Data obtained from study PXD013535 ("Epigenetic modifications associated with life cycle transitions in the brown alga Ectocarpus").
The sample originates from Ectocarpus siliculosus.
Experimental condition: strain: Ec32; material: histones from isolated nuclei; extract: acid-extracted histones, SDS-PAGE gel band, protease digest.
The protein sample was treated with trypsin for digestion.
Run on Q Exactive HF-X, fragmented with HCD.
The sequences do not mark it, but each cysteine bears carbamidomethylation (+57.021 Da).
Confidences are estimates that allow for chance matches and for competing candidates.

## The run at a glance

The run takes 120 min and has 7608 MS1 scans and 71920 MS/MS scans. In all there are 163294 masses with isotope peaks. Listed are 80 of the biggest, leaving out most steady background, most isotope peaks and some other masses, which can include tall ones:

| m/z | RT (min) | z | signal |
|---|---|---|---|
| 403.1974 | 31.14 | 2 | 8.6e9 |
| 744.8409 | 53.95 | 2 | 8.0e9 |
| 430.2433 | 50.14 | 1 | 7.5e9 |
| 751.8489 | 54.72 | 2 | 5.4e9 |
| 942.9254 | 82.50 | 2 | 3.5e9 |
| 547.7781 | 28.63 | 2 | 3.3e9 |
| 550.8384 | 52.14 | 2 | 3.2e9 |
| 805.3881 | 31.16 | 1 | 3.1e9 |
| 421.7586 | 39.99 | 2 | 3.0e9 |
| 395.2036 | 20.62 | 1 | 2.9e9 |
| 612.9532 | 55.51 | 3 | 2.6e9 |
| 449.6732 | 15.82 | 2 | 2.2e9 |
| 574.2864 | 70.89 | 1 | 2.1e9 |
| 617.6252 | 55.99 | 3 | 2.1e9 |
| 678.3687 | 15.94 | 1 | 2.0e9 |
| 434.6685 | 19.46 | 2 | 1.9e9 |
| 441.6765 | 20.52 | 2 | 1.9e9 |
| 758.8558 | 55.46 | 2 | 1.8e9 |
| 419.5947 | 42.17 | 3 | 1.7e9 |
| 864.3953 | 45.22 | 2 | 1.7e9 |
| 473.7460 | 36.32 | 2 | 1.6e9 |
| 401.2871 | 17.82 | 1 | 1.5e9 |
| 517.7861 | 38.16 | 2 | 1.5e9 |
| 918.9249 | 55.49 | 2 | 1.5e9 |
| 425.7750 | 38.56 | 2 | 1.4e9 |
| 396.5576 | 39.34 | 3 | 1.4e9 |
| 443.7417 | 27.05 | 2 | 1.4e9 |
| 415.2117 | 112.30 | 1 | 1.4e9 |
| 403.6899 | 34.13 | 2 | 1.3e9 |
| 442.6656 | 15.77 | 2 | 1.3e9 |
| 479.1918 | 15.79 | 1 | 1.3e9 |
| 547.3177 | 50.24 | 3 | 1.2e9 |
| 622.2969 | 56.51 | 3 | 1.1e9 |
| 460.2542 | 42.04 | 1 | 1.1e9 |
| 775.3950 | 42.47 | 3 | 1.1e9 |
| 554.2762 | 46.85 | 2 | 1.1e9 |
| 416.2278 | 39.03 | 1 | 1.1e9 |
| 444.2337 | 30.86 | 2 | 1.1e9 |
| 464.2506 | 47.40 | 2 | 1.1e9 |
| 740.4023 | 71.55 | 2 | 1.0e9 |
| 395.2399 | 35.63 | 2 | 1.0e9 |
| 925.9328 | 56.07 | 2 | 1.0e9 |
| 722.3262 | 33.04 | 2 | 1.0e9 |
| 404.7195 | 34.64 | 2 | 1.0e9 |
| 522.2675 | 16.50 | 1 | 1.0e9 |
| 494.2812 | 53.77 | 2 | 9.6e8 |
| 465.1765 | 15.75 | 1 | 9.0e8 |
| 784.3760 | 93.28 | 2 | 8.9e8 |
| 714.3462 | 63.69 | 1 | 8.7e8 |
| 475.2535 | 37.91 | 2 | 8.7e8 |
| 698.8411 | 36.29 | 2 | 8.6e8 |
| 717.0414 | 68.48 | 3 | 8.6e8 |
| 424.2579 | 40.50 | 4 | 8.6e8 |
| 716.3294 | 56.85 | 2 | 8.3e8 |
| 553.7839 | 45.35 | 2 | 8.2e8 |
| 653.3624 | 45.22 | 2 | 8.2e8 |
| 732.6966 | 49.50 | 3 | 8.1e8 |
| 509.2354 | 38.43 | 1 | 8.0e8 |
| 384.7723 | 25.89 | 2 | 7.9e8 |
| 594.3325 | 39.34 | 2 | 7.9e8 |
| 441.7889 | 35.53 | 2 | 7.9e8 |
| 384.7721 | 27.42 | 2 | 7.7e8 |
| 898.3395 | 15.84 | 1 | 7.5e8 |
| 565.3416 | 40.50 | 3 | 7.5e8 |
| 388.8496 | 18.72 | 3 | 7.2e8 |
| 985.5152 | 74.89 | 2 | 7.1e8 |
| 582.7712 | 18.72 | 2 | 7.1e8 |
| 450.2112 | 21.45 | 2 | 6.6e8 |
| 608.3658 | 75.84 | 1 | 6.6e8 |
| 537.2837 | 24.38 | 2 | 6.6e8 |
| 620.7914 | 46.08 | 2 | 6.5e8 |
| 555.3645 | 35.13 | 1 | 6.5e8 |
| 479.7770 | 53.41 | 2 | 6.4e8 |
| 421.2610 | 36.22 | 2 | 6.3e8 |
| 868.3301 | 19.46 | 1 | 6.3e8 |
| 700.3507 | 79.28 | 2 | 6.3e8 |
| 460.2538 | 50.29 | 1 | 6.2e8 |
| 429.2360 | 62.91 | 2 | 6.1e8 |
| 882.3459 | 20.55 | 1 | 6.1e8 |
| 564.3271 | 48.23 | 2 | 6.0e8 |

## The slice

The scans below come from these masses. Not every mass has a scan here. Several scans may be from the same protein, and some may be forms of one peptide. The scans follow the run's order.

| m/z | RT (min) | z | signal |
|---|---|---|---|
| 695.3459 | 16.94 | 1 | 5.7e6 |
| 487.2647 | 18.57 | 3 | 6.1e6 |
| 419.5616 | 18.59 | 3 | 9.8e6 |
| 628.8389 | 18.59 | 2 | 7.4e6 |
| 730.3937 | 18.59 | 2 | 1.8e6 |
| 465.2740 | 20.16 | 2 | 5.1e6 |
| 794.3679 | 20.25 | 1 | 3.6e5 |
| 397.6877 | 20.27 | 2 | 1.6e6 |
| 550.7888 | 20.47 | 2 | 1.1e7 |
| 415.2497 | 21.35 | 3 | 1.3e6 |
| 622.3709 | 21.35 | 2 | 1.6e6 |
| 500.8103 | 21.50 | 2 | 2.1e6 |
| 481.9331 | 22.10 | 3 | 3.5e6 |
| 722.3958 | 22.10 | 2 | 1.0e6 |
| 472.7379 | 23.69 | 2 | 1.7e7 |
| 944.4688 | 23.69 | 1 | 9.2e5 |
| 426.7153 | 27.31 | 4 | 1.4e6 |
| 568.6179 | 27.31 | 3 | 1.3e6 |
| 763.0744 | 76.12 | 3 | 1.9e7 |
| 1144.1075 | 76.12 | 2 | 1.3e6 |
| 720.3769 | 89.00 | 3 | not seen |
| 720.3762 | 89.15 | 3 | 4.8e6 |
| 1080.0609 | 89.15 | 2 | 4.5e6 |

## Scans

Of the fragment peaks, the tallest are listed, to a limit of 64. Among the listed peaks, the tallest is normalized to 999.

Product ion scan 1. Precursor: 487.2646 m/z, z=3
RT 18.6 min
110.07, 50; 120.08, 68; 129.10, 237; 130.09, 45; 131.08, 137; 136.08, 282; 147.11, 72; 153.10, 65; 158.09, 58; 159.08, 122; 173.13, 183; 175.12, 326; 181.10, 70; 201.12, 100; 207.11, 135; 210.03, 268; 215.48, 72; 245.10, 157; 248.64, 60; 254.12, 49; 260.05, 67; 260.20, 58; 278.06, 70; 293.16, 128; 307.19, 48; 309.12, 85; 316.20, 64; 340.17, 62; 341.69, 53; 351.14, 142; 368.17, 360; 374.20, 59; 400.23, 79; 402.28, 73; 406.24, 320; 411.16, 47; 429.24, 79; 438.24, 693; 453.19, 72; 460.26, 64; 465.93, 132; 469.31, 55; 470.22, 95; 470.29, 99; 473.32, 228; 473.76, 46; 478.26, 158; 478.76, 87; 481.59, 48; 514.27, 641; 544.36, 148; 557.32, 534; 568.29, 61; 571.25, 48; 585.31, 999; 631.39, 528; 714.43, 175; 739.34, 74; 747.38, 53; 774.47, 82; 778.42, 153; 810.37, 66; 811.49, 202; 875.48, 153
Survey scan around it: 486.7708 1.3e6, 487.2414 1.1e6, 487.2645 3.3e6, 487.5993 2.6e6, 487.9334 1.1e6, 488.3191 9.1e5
Identified fragments: {"y1": 175.12, "y3": 402.28, "y4": 473.32, "y5": 544.36, "y6": 631.39, "y6 2+": 316.20, "y7": 778.42, "y8": 875.48, "y8 2+": 438.24, "y9 2+": 473.76, "b4": 400.23, "b5": 514.27, "b6": 585.31, "b6 2+": 293.16, "b7 2+": 341.69, "y1-NH3": 158.09, "y6-H2O 2+": 307.19, "y7-CH4SO": 714.43, "y8-CH4SO 2+": 406.24, "y8-H2O 2+": 429.24, "b5-H2O 2+": 248.64, "b6-NH3": 568.29, "a6": 557.32, "precursor-CH4SO 3+": 465.93, "precursor-NH3 3+": 481.59, "int(SA-CO)": 131.08, "int(SA)": 159.08, "int(PM(+15.99))": 245.10}
Likeliest peptide: RAATNAPM(+15.99)SAAVKR, almost certain
Source protein: MRPL25 domain-containing protein (Esi_0058_0050, D7G4S4)

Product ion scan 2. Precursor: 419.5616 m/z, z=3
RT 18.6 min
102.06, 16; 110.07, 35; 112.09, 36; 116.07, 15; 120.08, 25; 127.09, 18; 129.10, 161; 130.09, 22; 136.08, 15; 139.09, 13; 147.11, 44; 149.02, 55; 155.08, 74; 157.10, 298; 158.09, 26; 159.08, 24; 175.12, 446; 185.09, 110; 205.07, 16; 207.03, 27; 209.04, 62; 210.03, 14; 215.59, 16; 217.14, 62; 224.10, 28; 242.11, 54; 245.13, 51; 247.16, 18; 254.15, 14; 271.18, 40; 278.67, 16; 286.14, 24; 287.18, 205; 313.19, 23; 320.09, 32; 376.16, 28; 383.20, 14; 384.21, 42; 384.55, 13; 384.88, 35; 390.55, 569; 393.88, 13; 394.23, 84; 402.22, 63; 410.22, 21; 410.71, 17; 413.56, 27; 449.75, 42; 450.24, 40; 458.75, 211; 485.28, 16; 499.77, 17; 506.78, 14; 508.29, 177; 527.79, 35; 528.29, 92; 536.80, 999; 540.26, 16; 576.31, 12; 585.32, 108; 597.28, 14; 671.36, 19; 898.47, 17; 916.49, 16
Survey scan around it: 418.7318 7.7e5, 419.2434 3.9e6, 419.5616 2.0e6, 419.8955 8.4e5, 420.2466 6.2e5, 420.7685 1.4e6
Identified fragments: {"y1": 175.12, "y4 2+": 287.18, "y6 2+": 394.23, "y7 2+": 458.75, "y8 2+": 508.29, "y9 2+": 536.80, "y10 2+": 585.32, "y10 3+": 390.55, "b2": 185.09, "b3": 242.11, "y1-NH3": 158.09, "y4-NH3 2+": 278.67, "y5-NH3": 671.36, "y7-H2O 2+": 449.75, "y7-NH3 2+": 450.24, "y8-NH3 2+": 499.77, "y9-H2O 2+": 527.79, "y9-NH3 2+": 528.29, "b3-H2O": 224.10, "a2": 157.10, "precursor-H2O 3+": 413.56, "int(PG-CO)": 127.09, "int(PG)": 155.08, "int(PGV)": 254.15, "int(GVE)": 286.14, "immonium E": 102.06, "immonium R-NH3": 112.09}
Likeliest peptide: SPGVEVDNKRR, almost certain
Source protein: MRPL25 domain-containing protein (Esi_0058_0050, D7G4S4)

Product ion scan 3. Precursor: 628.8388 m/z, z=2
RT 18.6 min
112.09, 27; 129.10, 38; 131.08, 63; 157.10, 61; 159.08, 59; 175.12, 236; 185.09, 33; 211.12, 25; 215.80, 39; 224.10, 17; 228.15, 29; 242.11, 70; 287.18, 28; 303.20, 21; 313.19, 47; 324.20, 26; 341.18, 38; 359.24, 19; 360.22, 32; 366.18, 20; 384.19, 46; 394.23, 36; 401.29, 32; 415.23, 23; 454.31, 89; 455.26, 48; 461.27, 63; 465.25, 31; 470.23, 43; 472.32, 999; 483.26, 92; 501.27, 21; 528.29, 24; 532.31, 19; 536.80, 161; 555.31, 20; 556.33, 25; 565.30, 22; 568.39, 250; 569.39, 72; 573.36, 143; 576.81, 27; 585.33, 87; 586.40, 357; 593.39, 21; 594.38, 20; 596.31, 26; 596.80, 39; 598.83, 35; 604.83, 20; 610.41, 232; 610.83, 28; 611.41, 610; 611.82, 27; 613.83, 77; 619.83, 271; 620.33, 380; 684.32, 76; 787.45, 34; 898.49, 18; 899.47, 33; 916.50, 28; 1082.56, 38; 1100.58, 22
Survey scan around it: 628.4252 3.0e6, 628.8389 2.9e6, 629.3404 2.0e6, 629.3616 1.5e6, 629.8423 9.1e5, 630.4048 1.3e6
Same neutral mass as scan 2, at another charge and at about the same time. The peaks in common include scan 2's b2, b3, y1, y6 2+, y9 2+ and y10 2+.
Identified fragments: {"y1": 175.12, "y4": 573.36, "y6": 787.45, "y6 2+": 394.23, "y7": 916.50, "y9 2+": 536.80, "y10 2+": 585.33, "b2": 185.09, "b3": 242.11, "b4": 341.18, "b5": 470.23, "b7": 684.32, "b10": 1082.56, "y4-NH3": 556.33, "y7-H2O": 898.49, "y7-NH3": 899.47, "y9-NH3 2+": 528.29, "y10-NH3 2+": 576.81, "b3-H2O": 224.10, "a2": 157.10, "a4": 313.19, "precursor-H2O 2+": 619.83, "precursor-NH3 2+": 620.33, "immonium R-NH3": 112.09}
Likeliest peptide: SPGVEVDNKRR, almost certain
Source protein: MRPL25 domain-containing protein (Esi_0058_0050, D7G4S4)

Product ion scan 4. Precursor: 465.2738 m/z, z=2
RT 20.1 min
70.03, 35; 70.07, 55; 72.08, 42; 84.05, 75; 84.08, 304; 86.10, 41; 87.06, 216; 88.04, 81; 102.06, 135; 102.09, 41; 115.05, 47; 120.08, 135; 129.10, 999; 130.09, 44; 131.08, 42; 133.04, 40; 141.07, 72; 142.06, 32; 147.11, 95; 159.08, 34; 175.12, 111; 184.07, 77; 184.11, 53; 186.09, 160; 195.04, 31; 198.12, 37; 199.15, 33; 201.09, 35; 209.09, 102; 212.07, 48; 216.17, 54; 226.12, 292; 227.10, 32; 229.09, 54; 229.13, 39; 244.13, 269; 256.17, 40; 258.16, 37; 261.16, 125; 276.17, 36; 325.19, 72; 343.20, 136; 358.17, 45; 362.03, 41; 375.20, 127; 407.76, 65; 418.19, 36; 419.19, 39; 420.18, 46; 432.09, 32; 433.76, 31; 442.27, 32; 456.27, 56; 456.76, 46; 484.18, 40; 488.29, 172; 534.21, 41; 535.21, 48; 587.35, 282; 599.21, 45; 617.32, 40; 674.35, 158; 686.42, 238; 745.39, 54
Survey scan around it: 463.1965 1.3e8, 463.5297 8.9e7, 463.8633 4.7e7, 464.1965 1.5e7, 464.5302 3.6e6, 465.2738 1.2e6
Identified fragments: {"y1": 147.11, "y2": 261.16, "y3": 375.20, "y4": 488.29, "y5": 587.35, "y6": 686.42, "y7 2+": 407.76, "b2": 244.13, "b3": 343.20, "b4": 442.27, "y1-H2O": 129.10, "y1-NH3": 130.09, "y3-NH3": 358.17, "b2-H2O": 226.12, "b2-NH3": 227.10, "b3-H2O": 325.19, "a1": 88.04, "precursor-H2O 2+": 456.27, "precursor-NH3 2+": 456.76, "immonium V": 72.08, "immonium K-NH3": 84.08, "immonium L/I": 86.10, "immonium N": 87.06}
Likeliest peptide: DKVVLNNK, almost certain
Source protein: MRPL25 domain-containing protein (Esi_0058_0050, D7G4S4)
Probably co-isolated: GGAAGGGLEGGK (2+), giving b2 115.05, b3 186.09, y7 617.32, y8 674.35, y9 745.39

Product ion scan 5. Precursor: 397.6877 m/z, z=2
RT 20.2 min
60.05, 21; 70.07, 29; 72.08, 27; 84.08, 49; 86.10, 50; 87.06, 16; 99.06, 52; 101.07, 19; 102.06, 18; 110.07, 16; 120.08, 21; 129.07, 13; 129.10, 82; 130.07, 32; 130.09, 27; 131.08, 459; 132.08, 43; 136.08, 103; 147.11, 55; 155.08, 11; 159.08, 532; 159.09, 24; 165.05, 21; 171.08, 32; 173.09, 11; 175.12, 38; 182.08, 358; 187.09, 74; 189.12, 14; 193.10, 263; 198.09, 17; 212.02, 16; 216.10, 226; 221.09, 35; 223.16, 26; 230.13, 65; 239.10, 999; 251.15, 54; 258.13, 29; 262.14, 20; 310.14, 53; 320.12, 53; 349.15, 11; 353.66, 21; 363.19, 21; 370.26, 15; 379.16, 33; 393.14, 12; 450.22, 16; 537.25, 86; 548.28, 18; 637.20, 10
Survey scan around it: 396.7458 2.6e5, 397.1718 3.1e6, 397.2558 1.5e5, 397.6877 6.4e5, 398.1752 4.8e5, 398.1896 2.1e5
Identified fragments: {"y1": 147.11, "y2": 262.14, "y3": 363.19, "y4": 450.22, "y5": 537.25, "b2": 258.13, "y1-H2O": 129.10, "y1-NH3": 130.09, "y6-NH3 2+": 353.66, "a2": 230.13, "immonium S": 60.05, "immonium K-NH3": 84.08, "immonium W": 159.09}
Likeliest peptide: AWSSTDK, highly likely
Source protein: MRPL25 domain-containing protein (Esi_0058_0050, D7G4S4)

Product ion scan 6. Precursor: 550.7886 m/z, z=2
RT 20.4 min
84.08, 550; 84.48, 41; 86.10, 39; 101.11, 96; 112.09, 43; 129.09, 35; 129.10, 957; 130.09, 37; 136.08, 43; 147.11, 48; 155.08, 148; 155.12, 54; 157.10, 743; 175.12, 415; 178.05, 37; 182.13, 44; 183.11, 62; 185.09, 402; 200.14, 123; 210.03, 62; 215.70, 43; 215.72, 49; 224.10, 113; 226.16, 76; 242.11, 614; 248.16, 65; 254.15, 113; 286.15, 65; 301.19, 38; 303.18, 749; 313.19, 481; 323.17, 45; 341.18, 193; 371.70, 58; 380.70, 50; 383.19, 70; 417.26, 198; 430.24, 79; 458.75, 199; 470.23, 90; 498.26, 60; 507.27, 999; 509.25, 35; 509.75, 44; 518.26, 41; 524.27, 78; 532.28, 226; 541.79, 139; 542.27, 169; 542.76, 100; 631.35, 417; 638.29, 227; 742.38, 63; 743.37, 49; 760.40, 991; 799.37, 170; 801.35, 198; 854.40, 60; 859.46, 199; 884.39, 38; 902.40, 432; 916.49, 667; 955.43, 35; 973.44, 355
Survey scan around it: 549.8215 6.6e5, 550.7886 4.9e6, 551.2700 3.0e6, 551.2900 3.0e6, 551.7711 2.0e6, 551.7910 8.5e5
Against scan 2, the neutral mass is about 156.10 Da lighter. The peaks in common include scan 2's b2, b3 and y1. Shifted by that mass, divided by the ion's charge: scan 2's y7 2+ to 380.70 (y6 2+ here), y8 2+ to 430.24 (y7 2+ here), y9 2+ to 458.75 (y8 2+ here), y10 2+ to 507.27 (y9 2+ here).
Identified fragments: {"y1": 175.12, "y3": 417.26, "y4": 532.28, "y5": 631.35, "y6": 760.40, "y6 2+": 380.70, "y7": 859.46, "y7 2+": 430.24, "y8": 916.49, "y8 2+": 458.75, "y9 2+": 507.27, "b2": 185.09, "b3": 242.11, "b4": 341.18, "b5": 470.23, "y6-H2O": 742.38, "y6-NH3": 743.37, "y6-H2O 2+": 371.70, "b3-H2O": 224.10, "b4-H2O": 323.17, "a2": 157.10, "a4": 313.19, "precursor-H2O 2+": 541.79, "precursor-NH3 2+": 542.27, "int(PG)": 155.08, "int(PGV)": 254.15, "int(PGVE)": 383.19, "immonium K-NH3": 84.08, "immonium K": 101.11, "immonium R-NH3": 112.09}
Likeliest peptide: SPGVEVDNKR, almost certain
Source protein: MRPL25 domain-containing protein (Esi_0058_0050, D7G4S4)
Probably co-isolated: KATYGYDQR (2+), giving b2 200.14, b3 301.19, y2 303.18, y5 638.29, b7 799.37, y6 801.35, y7 902.40, y8 973.44

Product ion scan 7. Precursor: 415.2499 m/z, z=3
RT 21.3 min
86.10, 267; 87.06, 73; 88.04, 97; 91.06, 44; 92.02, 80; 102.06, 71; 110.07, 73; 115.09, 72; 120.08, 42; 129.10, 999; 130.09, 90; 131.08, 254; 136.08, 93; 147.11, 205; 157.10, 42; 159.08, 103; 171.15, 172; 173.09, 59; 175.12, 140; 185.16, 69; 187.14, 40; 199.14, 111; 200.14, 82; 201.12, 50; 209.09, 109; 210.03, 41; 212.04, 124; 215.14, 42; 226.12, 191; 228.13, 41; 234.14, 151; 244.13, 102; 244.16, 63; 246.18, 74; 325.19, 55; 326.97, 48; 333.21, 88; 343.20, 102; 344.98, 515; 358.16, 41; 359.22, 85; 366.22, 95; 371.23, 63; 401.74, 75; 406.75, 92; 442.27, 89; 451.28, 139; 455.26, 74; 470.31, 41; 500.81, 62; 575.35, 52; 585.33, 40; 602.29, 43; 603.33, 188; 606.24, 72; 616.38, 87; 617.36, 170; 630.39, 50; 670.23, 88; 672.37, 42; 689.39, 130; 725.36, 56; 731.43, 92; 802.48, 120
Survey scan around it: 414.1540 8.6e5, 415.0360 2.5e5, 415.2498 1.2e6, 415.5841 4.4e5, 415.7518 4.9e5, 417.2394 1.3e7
Compared with scan 4, the neutral mass is about 314.19 Da heavier. Recurring here: that scan's b2, b3, b4 and y1. Shifted by that mass: scan 4's y2 to 575.35 (y5 here), y3 to 689.39 (y6 here), y4 to 802.48 (y7 here).
Identified fragments: {"y1": 147.11, "y2": 234.14, "y3": 333.21, "y5": 575.35, "y6": 689.39, "y7": 802.48, "y7 2+": 401.74, "y8 2+": 451.28, "y9 2+": 500.81, "b2": 244.13, "b3": 343.20, "b4": 442.27, "y1-H2O": 129.10, "y1-NH3": 130.09, "y6-NH3": 672.37, "b2-H2O": 226.12, "b3-H2O": 325.19, "a1": 88.04, "immonium L/I": 86.10, "immonium N": 87.06}
Likeliest peptide: DKVVLNNKVSK, almost certain
Source protein: MRPL25 domain-containing protein (Esi_0058_0050, D7G4S4)

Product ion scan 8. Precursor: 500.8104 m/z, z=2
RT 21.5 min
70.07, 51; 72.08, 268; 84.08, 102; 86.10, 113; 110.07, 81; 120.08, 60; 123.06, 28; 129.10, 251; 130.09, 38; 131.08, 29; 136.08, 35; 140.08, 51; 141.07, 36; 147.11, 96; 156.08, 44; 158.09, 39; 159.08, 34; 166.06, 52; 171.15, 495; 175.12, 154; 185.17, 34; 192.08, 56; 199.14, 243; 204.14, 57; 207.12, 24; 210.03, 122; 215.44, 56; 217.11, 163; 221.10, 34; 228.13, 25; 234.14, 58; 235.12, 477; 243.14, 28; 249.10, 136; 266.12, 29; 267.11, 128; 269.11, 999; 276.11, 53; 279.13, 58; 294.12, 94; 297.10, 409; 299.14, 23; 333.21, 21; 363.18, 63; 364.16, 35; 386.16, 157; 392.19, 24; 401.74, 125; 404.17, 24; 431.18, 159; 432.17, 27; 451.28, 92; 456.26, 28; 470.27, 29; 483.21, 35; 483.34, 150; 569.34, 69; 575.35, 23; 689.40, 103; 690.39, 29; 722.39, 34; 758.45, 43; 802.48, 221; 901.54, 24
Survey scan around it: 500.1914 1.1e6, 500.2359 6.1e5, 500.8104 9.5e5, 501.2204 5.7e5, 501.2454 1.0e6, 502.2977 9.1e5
Against scan 7, the neutral mass is about 243.12 Da lighter. Recurring here: that scan's y1, y2, y3, y5, y6, y7, y7 2+ and y8 2+. Moved by the same mass: scan 7's b4 to 199.14 (b2 here).
Identified fragments: {"y1": 147.11, "y2": 234.14, "y3": 333.21, "y5": 575.35, "y6": 689.40, "y7": 802.48, "y7 2+": 401.74, "y8": 901.54, "y8 2+": 451.28, "b2": 199.14, "y1-H2O": 129.10, "y1-NH3": 130.09, "a2": 171.15, "int(NNKV)": 456.26, "int(LNNK)": 470.27, "immonium V": 72.08, "immonium K-NH3": 84.08, "immonium L/I": 86.10}
Likeliest peptide: VVLNNKVSK, almost certain
Source protein: MRPL25 domain-containing protein (Esi_0058_0050, D7G4S4)

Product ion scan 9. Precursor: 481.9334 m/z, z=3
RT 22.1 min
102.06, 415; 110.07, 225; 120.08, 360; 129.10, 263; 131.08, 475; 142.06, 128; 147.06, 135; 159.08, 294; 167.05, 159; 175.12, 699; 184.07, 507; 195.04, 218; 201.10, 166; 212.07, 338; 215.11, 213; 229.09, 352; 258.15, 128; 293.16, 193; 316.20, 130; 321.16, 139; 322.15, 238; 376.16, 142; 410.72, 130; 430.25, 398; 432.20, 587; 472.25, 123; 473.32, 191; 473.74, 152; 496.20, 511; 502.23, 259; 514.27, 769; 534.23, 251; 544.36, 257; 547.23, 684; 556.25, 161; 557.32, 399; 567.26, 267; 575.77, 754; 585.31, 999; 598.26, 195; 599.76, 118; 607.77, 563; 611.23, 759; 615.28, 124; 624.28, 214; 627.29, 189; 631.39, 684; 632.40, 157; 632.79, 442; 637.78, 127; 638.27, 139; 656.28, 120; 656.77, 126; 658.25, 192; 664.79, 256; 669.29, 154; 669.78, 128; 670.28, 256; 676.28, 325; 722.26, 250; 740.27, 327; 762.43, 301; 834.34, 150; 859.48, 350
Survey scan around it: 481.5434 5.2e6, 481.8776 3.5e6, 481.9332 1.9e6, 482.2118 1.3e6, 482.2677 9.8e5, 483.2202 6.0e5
Against scan 1, this peptide measures about 15.99 Da lighter. Shared peaks include that scan's b5, b6, b6 2+, y1, y4, y5, y6 and y6 2+. Moved by the same mass, divided by the ion's charge: scan 1's y7 to 762.43, y8 to 859.48, y8 2+ to 430.25.
Identified fragments: {"y1": 175.12, "y4": 473.32, "y5": 544.36, "y6": 631.39, "y6 2+": 316.20, "y7": 762.43, "y8": 859.48, "y8 2+": 430.25, "b5": 514.27, "b6": 585.31, "b6 2+": 293.16, "a6": 557.32}
Likeliest peptide: RAATNAPMSAAVKR, almost certain
Source protein: MRPL25 domain-containing protein (Esi_0058_0050, D7G4S4)

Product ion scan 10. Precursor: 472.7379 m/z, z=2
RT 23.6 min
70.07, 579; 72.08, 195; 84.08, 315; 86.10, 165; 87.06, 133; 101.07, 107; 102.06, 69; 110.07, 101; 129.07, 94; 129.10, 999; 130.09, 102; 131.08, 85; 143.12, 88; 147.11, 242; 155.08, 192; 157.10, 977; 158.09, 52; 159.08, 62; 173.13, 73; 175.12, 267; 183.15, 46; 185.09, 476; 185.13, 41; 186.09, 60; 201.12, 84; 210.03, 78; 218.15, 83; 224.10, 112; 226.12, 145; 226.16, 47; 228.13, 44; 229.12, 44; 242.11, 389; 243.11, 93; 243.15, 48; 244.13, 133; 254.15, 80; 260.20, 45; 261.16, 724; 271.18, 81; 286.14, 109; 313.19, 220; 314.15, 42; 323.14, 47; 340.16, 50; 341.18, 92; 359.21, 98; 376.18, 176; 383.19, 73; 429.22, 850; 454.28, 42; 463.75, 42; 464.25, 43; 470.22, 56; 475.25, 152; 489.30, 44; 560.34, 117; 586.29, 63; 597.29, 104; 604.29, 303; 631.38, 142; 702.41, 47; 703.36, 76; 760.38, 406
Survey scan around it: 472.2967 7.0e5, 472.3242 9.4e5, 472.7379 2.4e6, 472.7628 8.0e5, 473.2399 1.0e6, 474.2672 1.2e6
Relative to scan 6, the neutral mass is about 156.10 Da lighter. The peaks in common include that scan's b2, b3, b4 and b5. Shifted by that mass: scan 6's y3 to 261.16 (y2 here), y4 to 376.18 (y3 here), y5 to 475.25 (y4 here), y6 to 604.29 (y5 here), y7 to 703.36 (y6 here).
Identified fragments: {"y1": 147.11, "y2": 261.16, "y3": 376.18, "y4": 475.25, "y5": 604.29, "y6": 703.36, "y7": 760.38, "y8 2+": 429.22, "b2": 185.09, "b3": 242.11, "b4": 341.18, "b5": 470.22, "y1-H2O": 129.10, "y1-NH3": 130.09, "y2-H2O": 243.15, "y2-NH3": 244.13, "y5-H2O": 586.29, "b3-H2O": 224.10, "a2": 157.10, "a4": 313.19, "int(PG)": 155.08, "int(VE-CO)": 201.12, "int(VE)": 229.12, "int(PGV)": 254.15, "int(GVE)": 286.14, "int(PGVE)": 383.19, "int(PGVEVD)": 597.29, "immonium P": 70.07, "immonium V": 72.08, "immonium K-NH3": 84.08, "immonium N": 87.06, "immonium E": 102.06}
Likeliest peptide: SPGVEVDNK, almost certain
Source protein: MRPL25 domain-containing protein (Esi_0058_0050, D7G4S4)

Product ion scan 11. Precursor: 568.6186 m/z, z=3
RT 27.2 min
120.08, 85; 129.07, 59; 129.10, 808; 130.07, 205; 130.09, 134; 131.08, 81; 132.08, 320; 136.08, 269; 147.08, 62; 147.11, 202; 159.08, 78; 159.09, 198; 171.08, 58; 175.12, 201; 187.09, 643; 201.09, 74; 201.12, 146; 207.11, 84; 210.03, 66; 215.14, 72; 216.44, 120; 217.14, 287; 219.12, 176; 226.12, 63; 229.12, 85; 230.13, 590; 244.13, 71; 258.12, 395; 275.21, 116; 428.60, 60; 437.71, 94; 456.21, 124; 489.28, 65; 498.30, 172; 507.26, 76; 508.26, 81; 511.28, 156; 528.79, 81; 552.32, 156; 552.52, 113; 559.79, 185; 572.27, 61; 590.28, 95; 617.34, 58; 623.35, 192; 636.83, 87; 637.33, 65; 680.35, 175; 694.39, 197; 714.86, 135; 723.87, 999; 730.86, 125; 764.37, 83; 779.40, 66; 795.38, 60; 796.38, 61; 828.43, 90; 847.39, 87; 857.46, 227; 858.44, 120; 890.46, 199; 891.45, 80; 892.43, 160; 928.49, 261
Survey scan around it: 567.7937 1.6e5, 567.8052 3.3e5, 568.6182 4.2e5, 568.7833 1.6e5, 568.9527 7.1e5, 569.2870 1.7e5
Identified fragments: {"y1": 147.11, "y2": 275.21, "y5": 552.32, "y6": 623.35, "y7": 694.39, "y8": 857.46, "y9": 928.49, "y10 2+": 528.79, "y12 2+": 636.83, "y13 2+": 680.35, "y14 2+": 723.87, "b2": 258.12, "b8": 847.39, "y1-H2O": 129.10, "y1-NH3": 130.09, "y14-H2O 2+": 714.86, "a2": 230.13, "int(AG)": 129.07, "int(DK)": 244.13, "immonium Y": 136.08, "immonium W": 159.09}
Likeliest peptide: AWSSTDKAYAAGGYKK, almost certain
Source protein: MRPL25 domain-containing protein (Esi_0058_0050, D7G4S4)

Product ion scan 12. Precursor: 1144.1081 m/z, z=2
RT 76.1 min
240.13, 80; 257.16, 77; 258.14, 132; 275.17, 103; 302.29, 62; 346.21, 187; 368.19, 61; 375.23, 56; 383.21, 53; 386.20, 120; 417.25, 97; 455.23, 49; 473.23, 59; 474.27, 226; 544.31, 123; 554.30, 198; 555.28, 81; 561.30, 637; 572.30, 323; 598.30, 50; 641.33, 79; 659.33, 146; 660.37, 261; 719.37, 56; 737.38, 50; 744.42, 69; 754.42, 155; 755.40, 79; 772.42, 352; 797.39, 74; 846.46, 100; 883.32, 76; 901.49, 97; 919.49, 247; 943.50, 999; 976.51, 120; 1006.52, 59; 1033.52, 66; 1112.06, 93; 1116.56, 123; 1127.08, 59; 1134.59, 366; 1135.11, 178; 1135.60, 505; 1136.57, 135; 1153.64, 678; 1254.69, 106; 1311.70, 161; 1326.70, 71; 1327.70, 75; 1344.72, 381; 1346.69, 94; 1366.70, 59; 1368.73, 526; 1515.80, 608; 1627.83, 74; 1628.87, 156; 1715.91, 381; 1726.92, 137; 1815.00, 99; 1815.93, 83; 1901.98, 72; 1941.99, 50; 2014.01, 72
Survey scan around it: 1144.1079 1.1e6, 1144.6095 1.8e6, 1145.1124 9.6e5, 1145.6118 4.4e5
Identified fragments: {"y2": 275.17, "y3": 346.21, "y4": 417.25, "y5": 474.27, "y6": 561.30, "y7": 660.37, "y8": 846.46, "y9": 943.50, "y11": 1153.64, "y12": 1254.69, "y13": 1311.70, "y14": 1368.73, "y15": 1515.80, "y16": 1628.87, "y17": 1715.91, "y18": 1815.00, "b2": 258.14, "b3": 386.20, "b4": 473.23, "b5": 572.30, "b6": 659.33, "b7": 772.42, "b8": 919.49, "b9": 976.51, "b10": 1033.52, "b11": 1134.59, "b13": 1344.72, "b15": 1627.83, "b16": 1726.92, "b19": 1941.99, "y2-H2O": 257.16, "y20-H2O 2+": 1006.52, "b2-H2O": 240.13, "b3-H2O": 368.19, "b4-H2O": 455.23, "b5-H2O": 554.30, "b5-NH3": 555.28, "b6-H2O": 641.33, "b7-H2O": 754.42, "b7-NH3": 755.40, "b8-H2O": 901.49, "b11-H2O": 1116.56, "b13-H2O": 1326.70, "b13-NH3": 1327.70, "a5": 544.31, "a7": 744.42, "precursor-H2O 2+": 1135.11, "precursor-NH3 2+": 1135.60, "int(PWV)": 383.21, "int(PWVSGA)": 598.30}
Likeliest peptide: KEQSVSIFGGTPLPWVSGAAQK, almost certain
Source protein: MRPL25 domain-containing protein (Esi_0058_0050, D7G4S4)

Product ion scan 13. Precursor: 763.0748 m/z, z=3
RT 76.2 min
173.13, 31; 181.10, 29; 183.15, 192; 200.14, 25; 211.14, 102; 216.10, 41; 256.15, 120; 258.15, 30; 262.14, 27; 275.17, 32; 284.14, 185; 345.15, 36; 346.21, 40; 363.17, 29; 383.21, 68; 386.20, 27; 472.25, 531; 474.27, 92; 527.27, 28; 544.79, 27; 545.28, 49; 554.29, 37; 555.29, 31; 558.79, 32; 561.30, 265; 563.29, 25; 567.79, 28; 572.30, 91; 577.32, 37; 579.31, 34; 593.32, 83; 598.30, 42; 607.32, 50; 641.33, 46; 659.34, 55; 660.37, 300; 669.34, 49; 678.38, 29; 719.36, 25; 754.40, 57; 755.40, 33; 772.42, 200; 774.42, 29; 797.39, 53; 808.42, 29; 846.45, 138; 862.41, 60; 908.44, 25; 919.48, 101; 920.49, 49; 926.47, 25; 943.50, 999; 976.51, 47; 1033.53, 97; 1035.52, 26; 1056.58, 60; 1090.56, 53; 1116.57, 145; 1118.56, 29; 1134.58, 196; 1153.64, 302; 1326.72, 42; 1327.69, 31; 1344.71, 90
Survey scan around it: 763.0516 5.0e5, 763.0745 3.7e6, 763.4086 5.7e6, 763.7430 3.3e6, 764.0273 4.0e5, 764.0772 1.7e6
The same neutral mass as scan 12, in a different charge state and at about the same time. Shared peaks include scan 12's y2, y3, y5, y6, y7, y8, y9 and y11.
Identified fragments: {"y2": 275.17, "y3": 346.21, "y5": 474.27, "y6": 561.30, "y7": 660.37, "y8": 846.45, "y9": 943.50, "y9 2+": 472.25, "y10": 1056.58, "y11": 1153.64, "y11 2+": 577.32, "b2": 258.15, "b3": 386.20, "b5": 572.30, "b6": 659.34, "b7": 772.42, "b9": 976.51, "b10": 1033.53, "b11": 1134.58, "b11 2+": 567.79, "b13": 1344.71, "y9-NH3": 926.47, "b5-H2O": 554.29, "b6-H2O": 641.33, "b7-H2O": 754.40, "b7-NH3": 755.40, "b11-H2O": 1116.57, "b11-H2O 2+": 558.79, "b12-H2O 2+": 607.32, "b13-H2O": 1326.72, "b13-NH3": 1327.69, "int(PL-CO)": 183.15, "int(PL)": 211.14, "int(QS)": 216.10, "int(PW-CO)": 256.15, "int(PW)": 284.14, "int(FGGT)": 363.17, "int(PWV)": 383.21, "int(PWVSGA)": 598.30}
Likeliest peptide: KEQSVSIFGGTPLPWVSGAAQK, almost certain
Source protein: MRPL25 domain-containing protein (Esi_0058_0050, D7G4S4)

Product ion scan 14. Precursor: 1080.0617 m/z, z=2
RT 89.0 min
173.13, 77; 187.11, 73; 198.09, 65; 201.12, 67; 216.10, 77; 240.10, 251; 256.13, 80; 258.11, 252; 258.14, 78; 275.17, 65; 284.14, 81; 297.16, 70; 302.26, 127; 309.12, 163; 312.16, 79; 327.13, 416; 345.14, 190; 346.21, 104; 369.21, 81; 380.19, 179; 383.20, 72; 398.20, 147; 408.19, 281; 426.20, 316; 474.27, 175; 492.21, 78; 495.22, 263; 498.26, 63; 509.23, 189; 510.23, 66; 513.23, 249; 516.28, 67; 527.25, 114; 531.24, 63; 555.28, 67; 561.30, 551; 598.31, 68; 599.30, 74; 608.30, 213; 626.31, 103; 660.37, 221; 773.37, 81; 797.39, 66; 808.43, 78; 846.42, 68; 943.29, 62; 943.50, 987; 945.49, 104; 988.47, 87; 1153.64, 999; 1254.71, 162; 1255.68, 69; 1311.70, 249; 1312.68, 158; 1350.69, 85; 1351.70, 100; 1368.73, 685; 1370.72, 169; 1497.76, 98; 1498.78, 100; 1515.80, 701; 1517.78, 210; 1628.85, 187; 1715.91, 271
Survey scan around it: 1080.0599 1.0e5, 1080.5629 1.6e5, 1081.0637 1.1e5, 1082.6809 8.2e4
Against scan 12, the neutral mass is about 128.09 Da lighter. Shared peaks include that scan's y9, y11, y12, y13, y14, y15, y16 and y17. Moved by the same mass: scan 12's b3 to 258.11 (b2 here), b4 to 345.14 (b3 here), b6 to 531.24 (b5 here).
Identified fragments: {"y2": 275.17, "y3": 346.21, "y5": 474.27, "y6": 561.30, "y7": 660.37, "y9": 943.50, "y11": 1153.64, "y12": 1254.71, "y13": 1311.70, "y14": 1368.73, "y15": 1515.80, "y16": 1628.85, "y17": 1715.91, "b2": 258.11, "b3": 345.14, "b5": 531.24, "y2-NH3": 258.14, "y14-NH3": 1351.70, "y15-H2O": 1497.76, "y15-NH3": 1498.78, "b2-H2O": 240.10, "b3-H2O": 327.13, "b4-H2O": 426.20, "b5-H2O": 513.23, "b6-H2O": 626.31, "b7-H2O": 773.37, "b10-H2O": 988.47, "int(SI-CO)": 173.13, "int(SV)": 187.11, "int(QS-H2O)": 198.09, "int(SI)": 201.12, "int(QS)": 216.10, "int(GTP)": 256.13, "int(PW)": 284.14, "int(GTPL)": 369.21}
Likeliest peptide: EQSVSIFGGTPLPWVSGAAQK, almost certain
Source protein: MRPL25 domain-containing protein (Esi_0058_0050, D7G4S4)

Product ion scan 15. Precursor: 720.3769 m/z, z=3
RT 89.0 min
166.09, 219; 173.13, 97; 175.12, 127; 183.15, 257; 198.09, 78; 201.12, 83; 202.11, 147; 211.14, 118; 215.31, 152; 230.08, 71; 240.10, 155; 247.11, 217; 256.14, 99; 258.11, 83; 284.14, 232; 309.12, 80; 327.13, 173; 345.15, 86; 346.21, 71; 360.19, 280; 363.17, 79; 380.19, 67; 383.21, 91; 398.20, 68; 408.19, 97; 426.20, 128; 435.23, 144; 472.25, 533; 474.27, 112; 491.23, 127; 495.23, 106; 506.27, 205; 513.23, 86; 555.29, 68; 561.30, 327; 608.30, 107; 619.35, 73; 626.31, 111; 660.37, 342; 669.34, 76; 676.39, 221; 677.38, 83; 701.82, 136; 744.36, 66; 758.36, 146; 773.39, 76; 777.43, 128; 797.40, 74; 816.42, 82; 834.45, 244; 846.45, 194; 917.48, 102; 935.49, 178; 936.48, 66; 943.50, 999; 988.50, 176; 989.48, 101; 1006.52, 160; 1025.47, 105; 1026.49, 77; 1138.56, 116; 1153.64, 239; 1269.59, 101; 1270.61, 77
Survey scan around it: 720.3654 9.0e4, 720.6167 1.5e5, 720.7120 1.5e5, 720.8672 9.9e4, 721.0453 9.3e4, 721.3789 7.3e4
The same neutral mass as scan 14, in a different charge state and at about the same time. Recurring here: scan 14's b2, y3, y5, y6, y7, y9 and y11.
Identified fragments: {"y3": 346.21, "y5": 474.27, "y6": 561.30, "y7": 660.37, "y8": 846.45, "y9": 943.50, "y9 2+": 472.25, "y11": 1153.64, "b2": 258.11, "b2-H2O": 240.10, "b3-H2O": 327.13, "b4-H2O": 426.20, "b5-H2O": 513.23, "b6-H2O": 626.31, "b7-H2O": 773.39, "int(FGGT)": 363.17, "int(PWV)": 383.21}
Likeliest peptide: EQSVSIFGGTPLPWVSGAAQK, highly likely
Source protein: MRPL25 domain-containing protein (Esi_0058_0050, D7G4S4)
Probably co-isolated: VM(+15.99)LMPEDKPETDLIMIATGTGIAPYR (4+), giving y1 175.12, b2 247.11, b3 360.19, y3 435.23, b4 491.23, y4 506.27, y5 619.35, y7 777.43, y8 834.45, y9 935.49

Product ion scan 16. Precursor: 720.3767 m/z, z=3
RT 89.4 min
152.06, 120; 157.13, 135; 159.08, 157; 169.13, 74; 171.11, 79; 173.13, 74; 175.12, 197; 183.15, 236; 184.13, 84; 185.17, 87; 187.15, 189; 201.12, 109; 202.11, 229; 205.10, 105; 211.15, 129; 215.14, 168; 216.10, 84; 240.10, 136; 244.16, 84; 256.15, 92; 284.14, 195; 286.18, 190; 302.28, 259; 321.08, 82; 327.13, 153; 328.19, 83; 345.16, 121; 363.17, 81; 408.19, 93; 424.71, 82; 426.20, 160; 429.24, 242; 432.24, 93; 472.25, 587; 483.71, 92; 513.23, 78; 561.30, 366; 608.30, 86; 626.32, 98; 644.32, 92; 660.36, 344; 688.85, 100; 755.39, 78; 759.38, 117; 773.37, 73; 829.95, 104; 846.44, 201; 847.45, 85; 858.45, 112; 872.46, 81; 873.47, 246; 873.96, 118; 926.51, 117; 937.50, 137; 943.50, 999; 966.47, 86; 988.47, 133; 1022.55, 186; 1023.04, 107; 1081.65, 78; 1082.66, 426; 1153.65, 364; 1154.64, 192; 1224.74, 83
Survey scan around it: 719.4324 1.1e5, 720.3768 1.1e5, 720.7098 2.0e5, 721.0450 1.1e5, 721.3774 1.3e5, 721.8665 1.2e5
The same neutral mass as scan 14, in a different charge state and at about the same time. Shared peaks include scan 14's y6, y7, y9 and y11.
Identified fragments: {"y6": 561.30, "y7": 660.36, "y8": 846.44, "y9": 943.50, "y9 2+": 472.25, "y11": 1153.65, "y17 2+": 858.45, "b6": 644.32, "b2-H2O": 240.10, "b3-H2O": 327.13, "b4-H2O": 426.20, "b5-H2O": 513.23, "b6-H2O": 626.32, "b7-H2O": 773.37, "b10-H2O": 988.47, "int(GGT)": 216.10}
Likeliest peptide: EQSVSIFGGTPLPWVSGAAQK, highly likely
Source protein: MRPL25 domain-containing protein (Esi_0058_0050, D7G4S4)

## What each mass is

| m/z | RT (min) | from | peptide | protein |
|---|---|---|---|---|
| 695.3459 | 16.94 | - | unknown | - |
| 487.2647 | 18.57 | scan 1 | RAATNAPM(+15.99)SAAVKR | MRPL25 domain-containing protein (D7G4S4) |
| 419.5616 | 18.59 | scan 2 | SPGVEVDNKRR | MRPL25 domain-containing protein (D7G4S4) |
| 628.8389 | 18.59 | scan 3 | SPGVEVDNKRR | MRPL25 domain-containing protein (D7G4S4) |
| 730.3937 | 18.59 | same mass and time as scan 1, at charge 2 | RAATNAPM(+15.99)SAAVKR | MRPL25 domain-containing protein (D7G4S4) |
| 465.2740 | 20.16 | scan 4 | DKVVLNNK | MRPL25 domain-containing protein (D7G4S4) |
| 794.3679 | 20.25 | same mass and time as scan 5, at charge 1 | AWSSTDK | MRPL25 domain-containing protein (D7G4S4) |
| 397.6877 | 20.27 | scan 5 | AWSSTDK | MRPL25 domain-containing protein (D7G4S4) |
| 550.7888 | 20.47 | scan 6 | SPGVEVDNKR | MRPL25 domain-containing protein (D7G4S4) |
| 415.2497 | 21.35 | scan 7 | DKVVLNNKVSK | MRPL25 domain-containing protein (D7G4S4) |
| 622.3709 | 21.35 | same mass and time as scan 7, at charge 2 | DKVVLNNKVSK | MRPL25 domain-containing protein (D7G4S4) |
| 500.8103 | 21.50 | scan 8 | VVLNNKVSK | MRPL25 domain-containing protein (D7G4S4) |
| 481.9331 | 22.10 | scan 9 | RAATNAPMSAAVKR | MRPL25 domain-containing protein (D7G4S4) |
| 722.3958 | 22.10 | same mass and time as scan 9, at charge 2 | RAATNAPMSAAVKR | MRPL25 domain-containing protein (D7G4S4) |
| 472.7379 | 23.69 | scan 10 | SPGVEVDNK | MRPL25 domain-containing protein (D7G4S4) |
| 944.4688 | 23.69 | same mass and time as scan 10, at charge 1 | SPGVEVDNK | MRPL25 domain-containing protein (D7G4S4) |
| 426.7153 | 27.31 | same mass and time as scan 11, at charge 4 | AWSSTDKAYAAGGYKK | MRPL25 domain-containing protein (D7G4S4) |
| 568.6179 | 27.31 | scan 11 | AWSSTDKAYAAGGYKK | MRPL25 domain-containing protein (D7G4S4) |
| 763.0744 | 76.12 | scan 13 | KEQSVSIFGGTPLPWVSGAAQK | MRPL25 domain-containing protein (D7G4S4) |
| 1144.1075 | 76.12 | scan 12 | KEQSVSIFGGTPLPWVSGAAQK | MRPL25 domain-containing protein (D7G4S4) |
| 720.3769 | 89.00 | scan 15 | EQSVSIFGGTPLPWVSGAAQK | MRPL25 domain-containing protein (D7G4S4) |
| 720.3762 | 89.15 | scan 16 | EQSVSIFGGTPLPWVSGAAQK | MRPL25 domain-containing protein (D7G4S4) |
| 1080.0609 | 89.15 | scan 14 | EQSVSIFGGTPLPWVSGAAQK | MRPL25 domain-containing protein (D7G4S4) |

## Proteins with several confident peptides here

- Scans 1, 2, 3, 4, 5, 6, 7, 8, 9, 10, 11, 12, 13, 14, 15 and 16: 11 peptides of MRPL25 domain-containing protein (Esi_0058_0050, D7G4S4). These scans cover residues 139-149, 155-202 and 211-224 of its 255 residues.